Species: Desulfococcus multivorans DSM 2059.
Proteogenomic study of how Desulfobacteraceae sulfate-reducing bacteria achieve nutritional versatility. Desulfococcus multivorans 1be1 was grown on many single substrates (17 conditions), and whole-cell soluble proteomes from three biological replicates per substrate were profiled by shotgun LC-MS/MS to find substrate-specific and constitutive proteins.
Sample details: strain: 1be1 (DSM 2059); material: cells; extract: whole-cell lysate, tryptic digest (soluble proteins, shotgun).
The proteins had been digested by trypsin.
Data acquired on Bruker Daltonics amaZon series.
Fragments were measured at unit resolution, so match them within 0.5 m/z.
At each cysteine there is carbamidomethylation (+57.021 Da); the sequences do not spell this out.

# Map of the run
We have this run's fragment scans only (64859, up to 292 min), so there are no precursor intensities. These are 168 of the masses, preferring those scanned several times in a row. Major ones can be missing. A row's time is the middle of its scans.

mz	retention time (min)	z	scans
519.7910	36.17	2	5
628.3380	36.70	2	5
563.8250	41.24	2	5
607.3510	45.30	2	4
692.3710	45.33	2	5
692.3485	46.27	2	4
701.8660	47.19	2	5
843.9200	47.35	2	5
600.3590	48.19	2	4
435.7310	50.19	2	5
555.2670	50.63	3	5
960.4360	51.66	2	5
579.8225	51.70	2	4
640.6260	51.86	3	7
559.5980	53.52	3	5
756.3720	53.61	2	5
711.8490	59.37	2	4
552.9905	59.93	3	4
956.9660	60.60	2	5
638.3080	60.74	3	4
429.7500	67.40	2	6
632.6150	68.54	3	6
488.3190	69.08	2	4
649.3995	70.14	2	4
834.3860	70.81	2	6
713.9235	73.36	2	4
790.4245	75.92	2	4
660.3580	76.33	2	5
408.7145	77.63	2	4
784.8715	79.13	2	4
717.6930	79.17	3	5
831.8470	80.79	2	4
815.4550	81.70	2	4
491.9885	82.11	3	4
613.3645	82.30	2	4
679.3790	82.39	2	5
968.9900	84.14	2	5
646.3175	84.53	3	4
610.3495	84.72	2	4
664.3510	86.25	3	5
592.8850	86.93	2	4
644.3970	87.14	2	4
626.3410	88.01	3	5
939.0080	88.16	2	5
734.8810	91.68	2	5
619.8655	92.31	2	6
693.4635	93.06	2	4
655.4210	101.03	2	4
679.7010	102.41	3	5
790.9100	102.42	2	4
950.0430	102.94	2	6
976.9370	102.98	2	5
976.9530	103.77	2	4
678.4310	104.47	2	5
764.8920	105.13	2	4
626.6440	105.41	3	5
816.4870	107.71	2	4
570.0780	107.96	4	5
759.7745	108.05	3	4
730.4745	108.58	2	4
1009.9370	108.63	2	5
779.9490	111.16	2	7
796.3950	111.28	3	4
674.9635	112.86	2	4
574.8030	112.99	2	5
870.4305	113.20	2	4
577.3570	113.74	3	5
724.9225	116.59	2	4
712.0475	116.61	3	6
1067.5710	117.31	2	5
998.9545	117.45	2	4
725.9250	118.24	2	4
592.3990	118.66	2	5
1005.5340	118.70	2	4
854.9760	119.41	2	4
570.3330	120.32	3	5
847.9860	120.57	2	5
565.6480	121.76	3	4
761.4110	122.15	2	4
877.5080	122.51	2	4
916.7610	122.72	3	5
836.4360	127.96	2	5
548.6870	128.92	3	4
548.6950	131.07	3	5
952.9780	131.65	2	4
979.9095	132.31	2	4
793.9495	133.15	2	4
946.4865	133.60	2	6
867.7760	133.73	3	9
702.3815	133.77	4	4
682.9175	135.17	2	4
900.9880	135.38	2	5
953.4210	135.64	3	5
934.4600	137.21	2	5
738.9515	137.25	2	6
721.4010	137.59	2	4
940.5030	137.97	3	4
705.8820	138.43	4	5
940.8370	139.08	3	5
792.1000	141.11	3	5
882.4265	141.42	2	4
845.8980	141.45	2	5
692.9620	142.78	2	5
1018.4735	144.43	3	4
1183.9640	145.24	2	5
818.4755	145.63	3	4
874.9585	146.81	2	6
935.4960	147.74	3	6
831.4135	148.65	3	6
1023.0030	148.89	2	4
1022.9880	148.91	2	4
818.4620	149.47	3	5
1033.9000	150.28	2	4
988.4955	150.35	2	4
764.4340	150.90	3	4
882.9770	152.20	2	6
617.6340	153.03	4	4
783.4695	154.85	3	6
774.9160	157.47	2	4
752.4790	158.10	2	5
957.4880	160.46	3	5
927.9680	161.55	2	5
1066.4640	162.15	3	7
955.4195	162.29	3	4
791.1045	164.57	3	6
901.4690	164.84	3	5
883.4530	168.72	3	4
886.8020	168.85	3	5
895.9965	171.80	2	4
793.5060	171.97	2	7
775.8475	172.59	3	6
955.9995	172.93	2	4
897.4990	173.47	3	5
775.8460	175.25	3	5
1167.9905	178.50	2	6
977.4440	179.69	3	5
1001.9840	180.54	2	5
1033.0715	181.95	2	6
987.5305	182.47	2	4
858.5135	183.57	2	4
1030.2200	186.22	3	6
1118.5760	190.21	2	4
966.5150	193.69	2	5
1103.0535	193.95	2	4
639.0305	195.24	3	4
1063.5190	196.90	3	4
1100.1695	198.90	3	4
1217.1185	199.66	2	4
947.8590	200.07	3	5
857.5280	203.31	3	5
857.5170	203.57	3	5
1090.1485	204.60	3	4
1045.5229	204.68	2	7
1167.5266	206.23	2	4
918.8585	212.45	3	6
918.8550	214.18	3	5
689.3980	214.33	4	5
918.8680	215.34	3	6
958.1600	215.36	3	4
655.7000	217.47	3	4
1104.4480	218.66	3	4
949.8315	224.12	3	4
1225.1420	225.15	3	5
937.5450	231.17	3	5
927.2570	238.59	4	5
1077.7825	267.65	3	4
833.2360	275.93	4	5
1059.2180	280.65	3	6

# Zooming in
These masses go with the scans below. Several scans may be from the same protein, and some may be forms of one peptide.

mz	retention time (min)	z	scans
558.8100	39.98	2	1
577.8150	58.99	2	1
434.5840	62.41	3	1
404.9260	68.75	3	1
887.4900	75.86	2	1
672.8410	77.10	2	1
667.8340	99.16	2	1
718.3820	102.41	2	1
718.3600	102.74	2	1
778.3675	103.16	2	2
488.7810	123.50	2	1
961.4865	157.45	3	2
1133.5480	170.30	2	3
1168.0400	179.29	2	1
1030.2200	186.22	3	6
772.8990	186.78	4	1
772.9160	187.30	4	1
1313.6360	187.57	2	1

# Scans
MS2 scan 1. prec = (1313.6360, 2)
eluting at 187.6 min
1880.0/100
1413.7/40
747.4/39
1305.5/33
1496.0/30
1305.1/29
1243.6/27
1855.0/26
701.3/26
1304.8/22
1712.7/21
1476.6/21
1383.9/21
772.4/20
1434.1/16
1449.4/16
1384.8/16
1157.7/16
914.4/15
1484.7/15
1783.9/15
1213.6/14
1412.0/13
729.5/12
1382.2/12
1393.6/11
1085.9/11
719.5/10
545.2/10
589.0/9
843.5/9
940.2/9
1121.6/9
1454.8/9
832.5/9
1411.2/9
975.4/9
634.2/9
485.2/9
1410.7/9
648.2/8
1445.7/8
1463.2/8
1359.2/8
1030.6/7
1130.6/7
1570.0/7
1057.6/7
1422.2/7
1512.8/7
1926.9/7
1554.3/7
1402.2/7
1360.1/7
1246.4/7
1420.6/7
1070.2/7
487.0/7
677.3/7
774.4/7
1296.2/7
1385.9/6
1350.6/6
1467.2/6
Assignment: AIEAAGYAPGNDIGIALDAAASEFYR (0.99)
From: Enolase (eno, S7TZR4)
What each peak is:
y18 1880.0
b15 1413.7
b8 747.4
precursor-NH3++ 1305.5
b13 1243.6
b20 1855.0
y5 701.3
precursor-H2O++ 1304.8
b18 1712.7
y13 1383.9
y6 772.4
y13 M+1 1384.8
y8 914.4
b16 1484.7
b19 1783.9
y11 1213.6
b8-H2O 729.5
a8 719.5
y7 843.5
y22++ 1121.6
y3 485.2
b12 1130.6
y20++ 1057.6

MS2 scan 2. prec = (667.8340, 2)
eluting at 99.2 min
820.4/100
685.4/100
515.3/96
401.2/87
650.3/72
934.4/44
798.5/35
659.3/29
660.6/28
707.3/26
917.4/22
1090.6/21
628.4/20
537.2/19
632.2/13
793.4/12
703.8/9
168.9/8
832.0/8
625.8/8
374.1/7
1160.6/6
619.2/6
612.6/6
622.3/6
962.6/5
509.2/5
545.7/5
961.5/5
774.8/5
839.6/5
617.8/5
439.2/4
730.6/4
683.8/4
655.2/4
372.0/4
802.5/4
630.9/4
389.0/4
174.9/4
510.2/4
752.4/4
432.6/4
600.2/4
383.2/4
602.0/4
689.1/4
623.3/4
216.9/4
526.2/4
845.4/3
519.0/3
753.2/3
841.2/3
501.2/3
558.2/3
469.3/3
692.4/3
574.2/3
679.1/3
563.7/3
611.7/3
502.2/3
Assignment: IMEYIGLNPER (0.99)
From: Methyl-viologen-reducing hydrogenase delta subunit (dsmv_2377, S7TTW8)
What each peak is:
b7 820.4
y6 685.4
y4 515.3
y3 401.2
b5 650.3
b8 934.4
y7 798.5
b6 707.3
b8-NH3 917.4
y9 1090.6
y5 628.4
b4 537.2
b3 374.1
b10 1160.6
a5 622.3
a4 509.2
y8 961.5
b7-H2O 802.5
y3-H2O 383.2

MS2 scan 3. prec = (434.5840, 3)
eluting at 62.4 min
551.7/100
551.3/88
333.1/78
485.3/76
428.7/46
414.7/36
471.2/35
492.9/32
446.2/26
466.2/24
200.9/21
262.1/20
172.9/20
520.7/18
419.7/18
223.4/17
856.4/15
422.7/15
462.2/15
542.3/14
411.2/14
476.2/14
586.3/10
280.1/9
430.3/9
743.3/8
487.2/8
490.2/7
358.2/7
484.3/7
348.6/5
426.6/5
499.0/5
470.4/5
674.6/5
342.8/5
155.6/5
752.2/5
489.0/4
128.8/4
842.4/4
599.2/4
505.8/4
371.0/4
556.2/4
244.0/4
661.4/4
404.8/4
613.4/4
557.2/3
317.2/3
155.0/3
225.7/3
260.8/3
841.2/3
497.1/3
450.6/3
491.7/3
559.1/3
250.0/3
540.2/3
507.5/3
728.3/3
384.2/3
Assignment: AEGIDKELLASR (0.99)
From: Methyl-viologen-reducing hydrogenase delta subunit (dsmv_2377, S7TTW8)
What each peak is:
y10++ 551.7
y3 333.1
b9++ 485.3
y4 446.2
y8++ 466.2
b2 200.9
y2 262.1
b10++ 520.7
b8-H2O++ 419.7
b8 856.4
y10-H2O++ or y5-NH3 542.3
b9-H2O++ 476.2
y5++ 280.1
b7 743.3

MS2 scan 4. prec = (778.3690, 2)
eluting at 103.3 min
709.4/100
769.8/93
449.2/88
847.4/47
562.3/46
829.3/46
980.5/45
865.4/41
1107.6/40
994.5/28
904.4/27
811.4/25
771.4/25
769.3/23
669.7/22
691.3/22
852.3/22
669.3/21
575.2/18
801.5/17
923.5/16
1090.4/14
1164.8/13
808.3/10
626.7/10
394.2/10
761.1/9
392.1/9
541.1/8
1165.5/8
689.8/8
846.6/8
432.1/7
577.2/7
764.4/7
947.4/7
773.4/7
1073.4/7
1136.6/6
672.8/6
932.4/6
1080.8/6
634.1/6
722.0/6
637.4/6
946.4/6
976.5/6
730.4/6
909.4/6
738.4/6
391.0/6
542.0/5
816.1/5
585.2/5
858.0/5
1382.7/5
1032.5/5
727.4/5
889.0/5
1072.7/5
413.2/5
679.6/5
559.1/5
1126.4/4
Assignment: AFSNGVDGVFIGGCR (0.99)
From: Methyl-viologen-reducing hydrogenase delta subunit (dsmv_2377, S7TTW8)
What each peak is:
y6 709.4
precursor-H2O++ 769.8
y4 449.2
b9 847.4
y5 562.3
b9-H2O 829.3
y9 980.5
y8 865.4
b11 1107.6
b10 994.5
y13++ 669.7
b7 or y6-H2O 691.3
b11-NH3 1090.4
y7 808.3
y3 392.1
y4-NH3 432.1
b10-H2O 976.5
b8-H2O 730.4
b6-NH3 559.1

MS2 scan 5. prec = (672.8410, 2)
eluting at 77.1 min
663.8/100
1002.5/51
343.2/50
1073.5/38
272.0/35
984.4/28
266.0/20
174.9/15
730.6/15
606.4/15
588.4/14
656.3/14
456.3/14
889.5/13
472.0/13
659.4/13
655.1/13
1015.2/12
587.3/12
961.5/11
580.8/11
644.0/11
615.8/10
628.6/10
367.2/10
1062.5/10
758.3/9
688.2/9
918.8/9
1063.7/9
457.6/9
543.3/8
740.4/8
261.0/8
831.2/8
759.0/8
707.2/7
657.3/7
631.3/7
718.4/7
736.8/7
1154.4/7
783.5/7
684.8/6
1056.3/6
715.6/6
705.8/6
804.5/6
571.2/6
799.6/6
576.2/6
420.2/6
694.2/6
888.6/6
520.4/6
Assignment: NPATGDAMMLAPR (0.99)
From: Integration host factor subunit alpha (dsmv_1634, S7VDG2)
What each peak is:
precursor-H2O++ 663.8
b10 1002.5
y3 343.2
b11 1073.5
y2 272.0
b10-H2O 984.4
b3-NH3 266.0
y1 174.9
y4 456.3
b9 889.5
y5 587.3
y9 961.5
y12++ 615.8
b4-NH3 367.2
y10 1062.5
b8 758.3
b8-H2O 740.4
y6 718.4
b11-NH3 1056.3

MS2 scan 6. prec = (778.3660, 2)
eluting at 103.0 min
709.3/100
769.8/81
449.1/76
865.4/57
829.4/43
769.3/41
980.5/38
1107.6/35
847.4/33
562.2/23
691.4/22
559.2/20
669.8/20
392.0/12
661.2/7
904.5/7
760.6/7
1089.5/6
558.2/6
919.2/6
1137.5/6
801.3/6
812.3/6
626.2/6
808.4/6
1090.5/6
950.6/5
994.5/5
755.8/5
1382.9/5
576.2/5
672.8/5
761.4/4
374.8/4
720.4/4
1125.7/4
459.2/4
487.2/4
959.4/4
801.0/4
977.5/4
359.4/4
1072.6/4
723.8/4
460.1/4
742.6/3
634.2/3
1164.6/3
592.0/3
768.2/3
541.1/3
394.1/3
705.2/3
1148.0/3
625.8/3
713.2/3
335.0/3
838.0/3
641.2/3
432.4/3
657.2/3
The same precursor as scan 4 and at about the same time. Recurring here: that scan's y3, y4, y5, y6, y7, y8, y9 and y13++.
Assignment: AFSNGVDGVFIGGCR (0.99)
From: Methyl-viologen-reducing hydrogenase delta subunit (dsmv_2377, S7TTW8)
What each peak is:
y6 709.3
precursor-H2O++ 769.8
y4 449.1
y8 865.4
b9-H2O 829.4
y9 980.5
b11 1107.6
b9 847.4
y5 562.2
b7 or y6-H2O 691.4
b6-NH3 559.2
y13++ 669.8
y3 392.0
b11-H2O 1089.5
b6-H2O 558.2
y7 808.4
b10 994.5
b6 576.2
b5-H2O 459.2
b10-NH3 977.5
b12 1164.6
y12++ 625.8
y2 335.0

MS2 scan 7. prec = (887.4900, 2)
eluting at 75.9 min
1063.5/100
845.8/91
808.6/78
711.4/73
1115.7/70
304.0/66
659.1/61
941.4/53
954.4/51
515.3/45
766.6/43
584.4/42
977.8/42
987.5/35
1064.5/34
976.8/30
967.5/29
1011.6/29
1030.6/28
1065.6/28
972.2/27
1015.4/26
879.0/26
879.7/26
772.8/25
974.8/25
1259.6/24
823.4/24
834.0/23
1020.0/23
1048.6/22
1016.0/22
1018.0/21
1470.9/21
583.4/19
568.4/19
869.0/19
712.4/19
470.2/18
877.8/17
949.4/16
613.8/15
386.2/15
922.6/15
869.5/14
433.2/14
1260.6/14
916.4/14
Assignment: KISGEPVPPPIPEEER (0.99)
From: Methyl-viologen-reducing hydrogenase delta subunit (dsmv_2377, S7TTW8)
What each peak is:
y9 1063.5
b8 808.6
b7 711.4
b11 1115.7
y2 304.0
y5 659.1
b5 515.3
a6 584.4
y9 M+1 1064.5
y11 1259.6
y15++ 823.4
b14 1470.9
b7 M+1 712.4
y8-NH3 949.4
b4 386.2
y7 869.5
y3 433.2
y11 M+1 1260.6

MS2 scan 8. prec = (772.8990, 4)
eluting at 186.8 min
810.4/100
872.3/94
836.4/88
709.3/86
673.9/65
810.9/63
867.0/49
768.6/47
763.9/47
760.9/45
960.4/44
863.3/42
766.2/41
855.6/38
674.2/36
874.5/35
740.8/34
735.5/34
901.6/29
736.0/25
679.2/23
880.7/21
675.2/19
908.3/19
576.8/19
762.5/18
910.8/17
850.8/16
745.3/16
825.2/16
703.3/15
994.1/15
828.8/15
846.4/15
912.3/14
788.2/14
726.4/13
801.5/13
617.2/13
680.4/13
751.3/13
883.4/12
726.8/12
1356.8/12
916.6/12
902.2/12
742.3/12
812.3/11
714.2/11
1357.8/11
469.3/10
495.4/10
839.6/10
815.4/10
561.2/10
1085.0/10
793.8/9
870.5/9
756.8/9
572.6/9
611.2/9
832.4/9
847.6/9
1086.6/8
Assignment: LNQIGTVTETLDAIAMANQAGYTTVISHR (0.90)
From: Enolase (eno, S7TZR4)
What each peak is:
y15++ 810.4
b17++ 872.3
b16++ 836.4
y13++ or b7-NH3 709.3
y12++ 673.9
y16++ 867.0
precursor-H2O++++ 768.6
y18++ 960.4
y25+++ 874.5
b14++ 735.5
b7 726.4
b13 1356.8
b13 M+1 1357.8
b4 469.3
y5 611.2
y10-H2O 1086.6

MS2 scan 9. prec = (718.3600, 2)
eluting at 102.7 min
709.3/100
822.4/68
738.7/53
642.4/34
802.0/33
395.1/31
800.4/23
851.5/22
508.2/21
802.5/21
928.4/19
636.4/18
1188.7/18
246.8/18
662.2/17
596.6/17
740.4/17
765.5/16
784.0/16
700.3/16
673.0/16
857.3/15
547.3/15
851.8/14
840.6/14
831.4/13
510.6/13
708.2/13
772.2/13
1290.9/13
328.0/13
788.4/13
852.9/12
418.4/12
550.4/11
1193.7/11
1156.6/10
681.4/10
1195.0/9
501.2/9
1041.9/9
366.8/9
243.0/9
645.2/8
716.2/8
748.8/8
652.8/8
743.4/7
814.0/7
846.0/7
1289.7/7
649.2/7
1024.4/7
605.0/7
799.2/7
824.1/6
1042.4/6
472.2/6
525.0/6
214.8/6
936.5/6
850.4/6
Assignment: IEEELGEGALFTK (0.99)
From: Enolase (eno, S7TZR4)
What each peak is:
precursor-H2O++ 709.3
y8 822.4
y3 395.1
b7 800.4
y4 508.2
b9 928.4
y6 636.4
b11 1188.7
y7 765.5
b8 857.3
y11 1193.7
b4 501.2
b2 243.0
y12-H2O++ 652.8
b12 1289.7
b10-NH3 1024.4

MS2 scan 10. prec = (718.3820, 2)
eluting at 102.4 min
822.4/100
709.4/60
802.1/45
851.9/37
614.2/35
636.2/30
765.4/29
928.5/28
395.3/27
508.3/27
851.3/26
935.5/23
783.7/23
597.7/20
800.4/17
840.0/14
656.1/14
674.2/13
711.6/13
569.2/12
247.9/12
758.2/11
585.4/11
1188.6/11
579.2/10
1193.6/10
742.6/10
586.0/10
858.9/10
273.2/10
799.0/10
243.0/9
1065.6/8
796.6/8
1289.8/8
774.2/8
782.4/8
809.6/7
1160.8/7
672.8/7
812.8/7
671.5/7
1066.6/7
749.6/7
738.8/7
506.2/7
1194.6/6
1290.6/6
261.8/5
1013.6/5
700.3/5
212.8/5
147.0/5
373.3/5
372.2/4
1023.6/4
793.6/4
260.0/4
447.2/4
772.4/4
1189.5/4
Same precursor as scan 9 and at about the same time. Recurring here: that scan's b9, b11, y3, y4, y6, y7, y8 and y11.
Assignment: IEEELGEGALFTK (0.99)
From: Enolase (eno, S7TZR4)
What each peak is:
y8 822.4
precursor-H2O++ 709.4
b5 614.2
y6 636.2
y7 765.4
b9 928.5
y3 395.3
y4 508.3
y9 935.5
y11++ 597.7
b7 800.4
b11 1188.6
y11 1193.6
b2 243.0
b7-H2O 782.4
y11 M+1 1194.6
y1 147.0
b3 372.2
b10-H2O 1023.6
a7 772.4
b11 M+1 1189.5

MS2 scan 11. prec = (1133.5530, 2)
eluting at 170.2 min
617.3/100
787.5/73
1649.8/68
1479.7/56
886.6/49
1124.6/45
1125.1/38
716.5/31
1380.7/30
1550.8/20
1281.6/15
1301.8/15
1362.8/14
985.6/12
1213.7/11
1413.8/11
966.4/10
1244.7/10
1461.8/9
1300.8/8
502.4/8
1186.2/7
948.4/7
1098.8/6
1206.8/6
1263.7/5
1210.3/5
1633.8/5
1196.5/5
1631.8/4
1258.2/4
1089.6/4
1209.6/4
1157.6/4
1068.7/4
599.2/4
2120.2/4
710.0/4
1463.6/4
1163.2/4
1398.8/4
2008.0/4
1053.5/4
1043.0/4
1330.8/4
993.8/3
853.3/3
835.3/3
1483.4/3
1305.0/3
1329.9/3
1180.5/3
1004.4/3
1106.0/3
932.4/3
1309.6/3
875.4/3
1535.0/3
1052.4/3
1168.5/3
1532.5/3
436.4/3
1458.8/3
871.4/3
Assignment: SGESEDTFISDLVVAVN[+0.9840]GGQIK (0.95)
From: Enolase (eno, S7TZR4)
What each peak is:
y6 617.3
y8 787.5
b16 1649.8
b14 1479.7
y9 886.6
precursor-H2O++ 1124.6
y7 716.5
b13 1380.7
b15 1550.8
b12 1281.6
b13-H2O 1362.8
y10 985.6
y12 1213.7
y14 1413.8
b9 966.4
b14-H2O 1461.8
y13 1300.8
y5 502.4
b9-H2O 948.4
y11 1098.8
b12-H2O 1263.7
b16-H2O 1631.8
b21 2120.2
b10 1053.5
b8 853.3
b8-H2O 835.3
b11 1168.5

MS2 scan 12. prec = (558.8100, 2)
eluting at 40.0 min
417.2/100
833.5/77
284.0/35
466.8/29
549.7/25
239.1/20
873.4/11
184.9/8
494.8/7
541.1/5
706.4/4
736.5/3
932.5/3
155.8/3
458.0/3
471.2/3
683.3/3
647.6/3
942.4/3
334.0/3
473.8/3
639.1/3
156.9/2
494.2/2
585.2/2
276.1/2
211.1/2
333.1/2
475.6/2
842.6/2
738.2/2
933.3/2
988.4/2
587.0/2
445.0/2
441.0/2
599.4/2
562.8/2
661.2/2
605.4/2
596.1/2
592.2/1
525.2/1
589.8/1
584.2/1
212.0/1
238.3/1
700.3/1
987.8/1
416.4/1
Assignment: AIVPSGASTGTR (0.99)
From: Enolase (eno, S7TZR4)
What each peak is:
y9++ 417.2
y9 833.5
b3 284.0
y10++ 466.8
precursor-H2O++ 549.7
y8 736.5
y10 932.5
b8 683.3
b11 942.4
y2 276.1
y3 333.1
y10 M+1 933.3

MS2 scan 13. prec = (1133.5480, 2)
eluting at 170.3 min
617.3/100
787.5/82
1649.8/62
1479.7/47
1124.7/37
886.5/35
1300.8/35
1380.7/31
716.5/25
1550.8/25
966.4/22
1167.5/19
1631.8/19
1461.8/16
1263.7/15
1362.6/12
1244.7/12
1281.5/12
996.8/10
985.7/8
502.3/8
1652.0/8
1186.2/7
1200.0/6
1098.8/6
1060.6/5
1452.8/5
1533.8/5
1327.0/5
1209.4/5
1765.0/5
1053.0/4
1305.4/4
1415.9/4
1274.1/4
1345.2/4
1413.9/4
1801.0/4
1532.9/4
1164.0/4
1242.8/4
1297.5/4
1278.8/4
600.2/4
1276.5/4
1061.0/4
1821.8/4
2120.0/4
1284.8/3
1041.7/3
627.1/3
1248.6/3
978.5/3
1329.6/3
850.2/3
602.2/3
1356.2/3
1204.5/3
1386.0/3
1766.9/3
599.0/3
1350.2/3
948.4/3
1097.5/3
Same precursor as scan 11 and at about the same time. The peaks in common include scan 11's y6, y7, y8, y9, y10, y11, y13 and y14.
Assignment: SGESEDTFISDLVVAVN[+0.9840]GGQIK (0.99)
From: Enolase (eno, S7TZR4)
What each peak is:
y6 617.3
y8 787.5
b16 1649.8
b14 1479.7
precursor-H2O++ 1124.7
y9 886.5
y13 1300.8
b13 1380.7
y7 716.5
b15 1550.8
b9 966.4
b16-H2O 1631.8
b14-H2O 1461.8
b12-H2O 1263.7
b13-H2O 1362.6
b12 1281.5
y19++ 996.8
y10 985.7
y5 502.3
y11 1098.8
b17 1765.0
y14 1413.9
b18 1821.8
b21 2120.0
b9-H2O 948.4

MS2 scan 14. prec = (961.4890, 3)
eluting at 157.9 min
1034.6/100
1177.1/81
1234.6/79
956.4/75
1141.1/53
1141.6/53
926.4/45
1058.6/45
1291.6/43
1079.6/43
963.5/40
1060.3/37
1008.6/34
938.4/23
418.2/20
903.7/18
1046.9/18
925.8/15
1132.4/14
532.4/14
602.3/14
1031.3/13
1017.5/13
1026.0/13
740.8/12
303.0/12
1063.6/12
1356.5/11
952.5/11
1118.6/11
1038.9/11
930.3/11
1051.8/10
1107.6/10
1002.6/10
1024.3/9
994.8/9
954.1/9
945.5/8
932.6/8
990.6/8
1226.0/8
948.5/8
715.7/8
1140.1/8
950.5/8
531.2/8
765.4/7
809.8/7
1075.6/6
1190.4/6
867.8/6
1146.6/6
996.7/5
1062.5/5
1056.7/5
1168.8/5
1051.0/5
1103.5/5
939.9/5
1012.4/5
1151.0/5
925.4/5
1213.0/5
Assignment: AVHNVISEIAPAVQGMDAADQYALDQR (0.99)
From: Enolase (eno, S7TZR4)
What each peak is:
b10 1034.6
b23++ 1177.1
b22++ 1141.1
y9 1079.6
b9 963.5
y8 1008.6
y3 418.2
y5 602.3
y19++ or b10-NH3 1017.5
y25++ 1356.5
b9-H2O 945.5
y8-H2O 990.6
b14++ 715.7
y4 531.2
y6 765.4
y9-NH3 1062.5

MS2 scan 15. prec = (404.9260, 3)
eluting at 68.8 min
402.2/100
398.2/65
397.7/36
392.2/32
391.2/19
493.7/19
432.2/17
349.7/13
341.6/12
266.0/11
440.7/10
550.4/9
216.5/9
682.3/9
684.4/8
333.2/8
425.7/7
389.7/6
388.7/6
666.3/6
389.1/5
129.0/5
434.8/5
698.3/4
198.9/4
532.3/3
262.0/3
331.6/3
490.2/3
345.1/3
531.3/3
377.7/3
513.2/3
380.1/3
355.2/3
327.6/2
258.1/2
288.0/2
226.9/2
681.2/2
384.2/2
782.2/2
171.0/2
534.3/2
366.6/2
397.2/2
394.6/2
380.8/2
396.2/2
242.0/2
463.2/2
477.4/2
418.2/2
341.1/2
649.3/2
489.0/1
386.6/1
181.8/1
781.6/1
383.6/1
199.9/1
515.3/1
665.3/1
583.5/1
Assignment: LIRPAMVVVSK (0.99)
From: Protein GrpE (grpE, S7TXK9)
What each peak is:
b7++ 391.2
y9++ 493.7
y4 432.2
b6++ 341.6
y5++ 266.0
b8++ 440.7
y10++ 550.4
y4++ 216.5
b6 682.3
y3 333.2
y6++ 331.6
b9++ 490.2
y5 531.3
a3 355.2

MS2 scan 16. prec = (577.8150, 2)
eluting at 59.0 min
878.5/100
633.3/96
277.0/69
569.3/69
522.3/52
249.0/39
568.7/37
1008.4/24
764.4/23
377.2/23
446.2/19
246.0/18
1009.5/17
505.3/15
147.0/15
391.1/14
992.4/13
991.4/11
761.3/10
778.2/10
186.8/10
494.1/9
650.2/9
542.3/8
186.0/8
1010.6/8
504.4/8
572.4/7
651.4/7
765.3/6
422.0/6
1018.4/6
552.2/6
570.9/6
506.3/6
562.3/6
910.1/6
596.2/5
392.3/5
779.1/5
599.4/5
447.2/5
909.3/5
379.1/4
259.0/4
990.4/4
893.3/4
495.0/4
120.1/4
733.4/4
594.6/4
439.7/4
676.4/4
Assignment: YLDGLAIYVK (0.65)
From: Arsenical-resistance protein (dsmv_3545, S7T9A6), if the peptide is right
What each peak is:
y8 878.5
b6 633.3
b2 277.0
y4 522.3
a2 249.0
precursor-H2O++ 568.7
b9 1008.4
y2 246.0
b9 M+1 1009.5
y4-NH3 505.3
y1 147.0
y3-H2O 391.1
y9 991.4
y4-H2O 504.4
y4-NH3 M+1 506.3
b5 562.3
y3-H2O M+1 392.3
b8 909.3
b2-H2O 259.0
b9-H2O 990.4
y8++ 439.7

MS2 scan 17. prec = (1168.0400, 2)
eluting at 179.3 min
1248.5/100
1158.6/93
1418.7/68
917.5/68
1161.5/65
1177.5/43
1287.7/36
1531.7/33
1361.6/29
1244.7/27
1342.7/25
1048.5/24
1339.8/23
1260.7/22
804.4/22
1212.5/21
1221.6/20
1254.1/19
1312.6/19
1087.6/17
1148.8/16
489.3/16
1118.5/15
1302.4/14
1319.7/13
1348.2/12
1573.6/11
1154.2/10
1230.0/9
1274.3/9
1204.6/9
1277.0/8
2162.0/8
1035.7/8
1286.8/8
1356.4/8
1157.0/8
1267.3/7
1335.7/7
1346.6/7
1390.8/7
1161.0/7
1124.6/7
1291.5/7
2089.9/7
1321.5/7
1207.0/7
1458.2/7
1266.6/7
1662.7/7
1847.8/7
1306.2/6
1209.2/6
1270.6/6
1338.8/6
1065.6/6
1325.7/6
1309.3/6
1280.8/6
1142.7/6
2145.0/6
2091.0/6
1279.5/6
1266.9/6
Assignment: YPVLSIEDGLAEEDWEGWAR (0.90)
From: Enolase (eno, S7TZR4)
What each peak is:
y10 1248.5
b11 1158.6
y12 1418.7
b8 917.5
y9 1177.5
b12 1287.7
b14 1531.7
y11 1361.6
y8 1048.5
y6 804.4
b10 1087.6
y4 489.3
b18 2089.9
y14 1662.7
b12-NH3 1270.6
b18 M+1 2091.0

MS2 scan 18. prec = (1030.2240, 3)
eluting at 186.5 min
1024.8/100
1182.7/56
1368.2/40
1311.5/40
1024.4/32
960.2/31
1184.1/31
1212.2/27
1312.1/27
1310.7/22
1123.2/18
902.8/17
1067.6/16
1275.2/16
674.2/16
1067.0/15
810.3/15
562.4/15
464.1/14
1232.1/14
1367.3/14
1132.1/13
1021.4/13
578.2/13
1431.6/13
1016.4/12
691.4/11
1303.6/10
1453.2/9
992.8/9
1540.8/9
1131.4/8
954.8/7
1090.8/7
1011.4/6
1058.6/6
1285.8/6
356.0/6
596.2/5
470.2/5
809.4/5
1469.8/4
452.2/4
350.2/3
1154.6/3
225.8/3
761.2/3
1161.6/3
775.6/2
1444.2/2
Assignment: LNQIGTVTETLDAIAMANQAGYTTVISHR (0.90)
From: Enolase (eno, S7TZR4)
What each peak is:
precursor-H2O+++ 1024.4
y18++ 960.2
y25++ 1310.7
y17++ 902.8
y12++ 674.2
y20++ 1067.0
y15++ or b8-NH3 810.3
y26++ 1367.3
y27++ 1431.6
y19++ or y9-NH3 1016.4
y28+++ or b19++ 992.8
b15 1540.8
y21++ 1131.4
y27+++ 954.8
b12 1285.8
b3 356.0
b8-H2O 809.4
b14 1469.8
b4-NH3 452.2

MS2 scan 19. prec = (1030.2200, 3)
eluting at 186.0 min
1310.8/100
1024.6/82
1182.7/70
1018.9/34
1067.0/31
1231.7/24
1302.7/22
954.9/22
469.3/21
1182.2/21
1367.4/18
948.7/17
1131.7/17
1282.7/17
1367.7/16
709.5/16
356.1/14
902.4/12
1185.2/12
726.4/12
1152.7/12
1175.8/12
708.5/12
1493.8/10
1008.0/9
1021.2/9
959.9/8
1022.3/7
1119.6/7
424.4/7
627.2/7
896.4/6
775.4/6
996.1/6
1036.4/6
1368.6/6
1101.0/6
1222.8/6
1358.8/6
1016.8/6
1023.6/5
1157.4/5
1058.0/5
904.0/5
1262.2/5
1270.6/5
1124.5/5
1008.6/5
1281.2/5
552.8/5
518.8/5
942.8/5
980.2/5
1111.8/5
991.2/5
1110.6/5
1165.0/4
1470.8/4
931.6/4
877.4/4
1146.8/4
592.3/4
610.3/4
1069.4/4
The same precursor as scan 18. The peaks in common include scan 18's b3, y17++, y18++, y20++, y21++, y25++, y26++ and y27+++.
Assignment: LNQIGTVTETLDAIAMANQAGYTTVISHR (0.90)
From: Enolase (eno, S7TZR4)
What each peak is:
y25++ 1310.8
precursor-H2O+++ 1024.6
y20++ 1067.0
y23++ 1231.7
y27+++ 954.9
b4 469.3
y22++ 1182.2
y26++ 1367.4
y21++ 1131.7
b7-NH3 or y13++ 709.5
b3 356.1
y17++ 902.4
b7 726.4
b11-H2O 1152.7
b7-H2O 708.5
y19-NH3++ or y19-H2O++ 1008.0
y18++ 959.9
b6 627.2
y19++ 1016.8
y10++ 552.8
b6-NH3 610.3

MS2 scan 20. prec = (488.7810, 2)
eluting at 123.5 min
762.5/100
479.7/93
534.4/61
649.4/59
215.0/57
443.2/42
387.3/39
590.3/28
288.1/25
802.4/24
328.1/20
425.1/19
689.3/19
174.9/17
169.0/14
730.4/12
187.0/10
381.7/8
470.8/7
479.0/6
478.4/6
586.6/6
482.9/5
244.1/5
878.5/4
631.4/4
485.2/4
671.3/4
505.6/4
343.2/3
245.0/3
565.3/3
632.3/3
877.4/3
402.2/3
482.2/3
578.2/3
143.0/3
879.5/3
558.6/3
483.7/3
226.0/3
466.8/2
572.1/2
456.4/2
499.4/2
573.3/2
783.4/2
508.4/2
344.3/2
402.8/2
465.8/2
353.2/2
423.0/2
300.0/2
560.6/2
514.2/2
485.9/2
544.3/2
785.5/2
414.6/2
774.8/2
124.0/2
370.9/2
Assignment: VDLDFVLR (0.99)
From: Methyl-viologen-reducing hydrogenase delta subunit (dsmv_2377, S7TTW8)
What each peak is:
y6 762.5
precursor-H2O++ 479.7
y4 534.4
y5 649.4
b2 215.0
b4 443.2
y3 387.3
b5 590.3
y2 288.1
b7 802.4
b3 328.1
b4-H2O 425.1
b6 689.3
a2 187.0
y6++ 381.7
y5-H2O 631.4
b6-H2O 671.3
y7 877.4

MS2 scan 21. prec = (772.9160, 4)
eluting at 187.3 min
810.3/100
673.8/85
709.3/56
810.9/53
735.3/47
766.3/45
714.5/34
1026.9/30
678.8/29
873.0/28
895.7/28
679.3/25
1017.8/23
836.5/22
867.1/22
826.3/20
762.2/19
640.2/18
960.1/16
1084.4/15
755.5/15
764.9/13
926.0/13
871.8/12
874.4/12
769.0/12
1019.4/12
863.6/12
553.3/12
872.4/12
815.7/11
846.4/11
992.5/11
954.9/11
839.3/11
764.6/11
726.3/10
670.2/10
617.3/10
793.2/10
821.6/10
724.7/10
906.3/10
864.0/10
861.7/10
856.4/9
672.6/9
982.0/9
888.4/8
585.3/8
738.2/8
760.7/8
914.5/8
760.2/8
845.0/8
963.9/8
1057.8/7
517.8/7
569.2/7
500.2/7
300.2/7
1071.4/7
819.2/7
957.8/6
Same precursor as scan 8. Recurring here: scan 8's b7, b14++, b16++, y12++, y15++, y16++, y18++ and y25+++.
Assignment: LNQIGTVTETLDAIAMANQAGYTTVISHR (0.90)
From: Enolase (eno, S7TZR4)
What each peak is:
y15++ 810.3
y12++ 673.8
y13++ or b7-NH3 709.3
b14++ 735.3
b16++ 836.5
y16++ 867.1
y18++ 960.1
y25+++ 874.4
b7 726.3
y23+++ 821.6

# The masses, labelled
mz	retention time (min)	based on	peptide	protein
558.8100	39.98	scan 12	AIVPSGASTGTR	eno
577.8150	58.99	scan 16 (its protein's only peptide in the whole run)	YLDGLAIYVK (uncertain)	Arsenical-resistance protein (S7T9A6), if the peptide is right (rests on one peptide)
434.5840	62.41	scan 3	AEGIDKELLASR	Methyl-viologen-reducing hydrogenase delta subunit (S7TTW8)
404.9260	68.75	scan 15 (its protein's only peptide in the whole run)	LIRPAMVVVSK	grpE (rests on one peptide)
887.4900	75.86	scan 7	KISGEPVPPPIPEEER	Methyl-viologen-reducing hydrogenase delta subunit (S7TTW8)
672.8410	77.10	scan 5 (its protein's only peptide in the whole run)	NPATGDAMMLAPR	Integration host factor subunit alpha (S7VDG2) (rests on one peptide)
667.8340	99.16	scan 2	IMEYIGLNPER	Methyl-viologen-reducing hydrogenase delta subunit (S7TTW8)
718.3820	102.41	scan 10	IEEELGEGALFTK	eno
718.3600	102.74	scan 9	IEEELGEGALFTK	eno
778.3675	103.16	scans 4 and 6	AFSNGVDGVFIGGCR	Methyl-viologen-reducing hydrogenase delta subunit (S7TTW8)
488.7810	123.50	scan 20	VDLDFVLR	Methyl-viologen-reducing hydrogenase delta subunit (S7TTW8)
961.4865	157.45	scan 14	AVHNVISEIAPAVQGMDAADQYALDQR	eno
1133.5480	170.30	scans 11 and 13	SGESEDTFISDLVVAVN[+0.9840]GGQIK	eno
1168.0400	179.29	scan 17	YPVLSIEDGLAEEDWEGWAR	eno
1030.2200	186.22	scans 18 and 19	LNQIGTVTETLDAIAMANQAGYTTVISHR	eno
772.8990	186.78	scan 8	LNQIGTVTETLDAIAMANQAGYTTVISHR	eno
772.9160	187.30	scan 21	LNQIGTVTETLDAIAMANQAGYTTVISHR	eno
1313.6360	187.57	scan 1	AIEAAGYAPGNDIGIALDAAASEFYR	eno

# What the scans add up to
- Scans 1, 8, 9, 10, 11, 12, 13, 14, 17, 18, 19 and 21: 7 peptides of Enolase (eno, S7TZR4). These scans cover residues 35-46, 67-93, 225-250, 279-298, 338-388 and 407-419 of its 425 residues.
- Scans 2, 3, 4, 6, 7 and 20: 5 peptides of Methyl-viologen-reducing hydrogenase delta subunit (dsmv_2377, S7TTW8). These scans cover residues 6-28, 52-62, 96-107 and 211-226 of its 238 residues.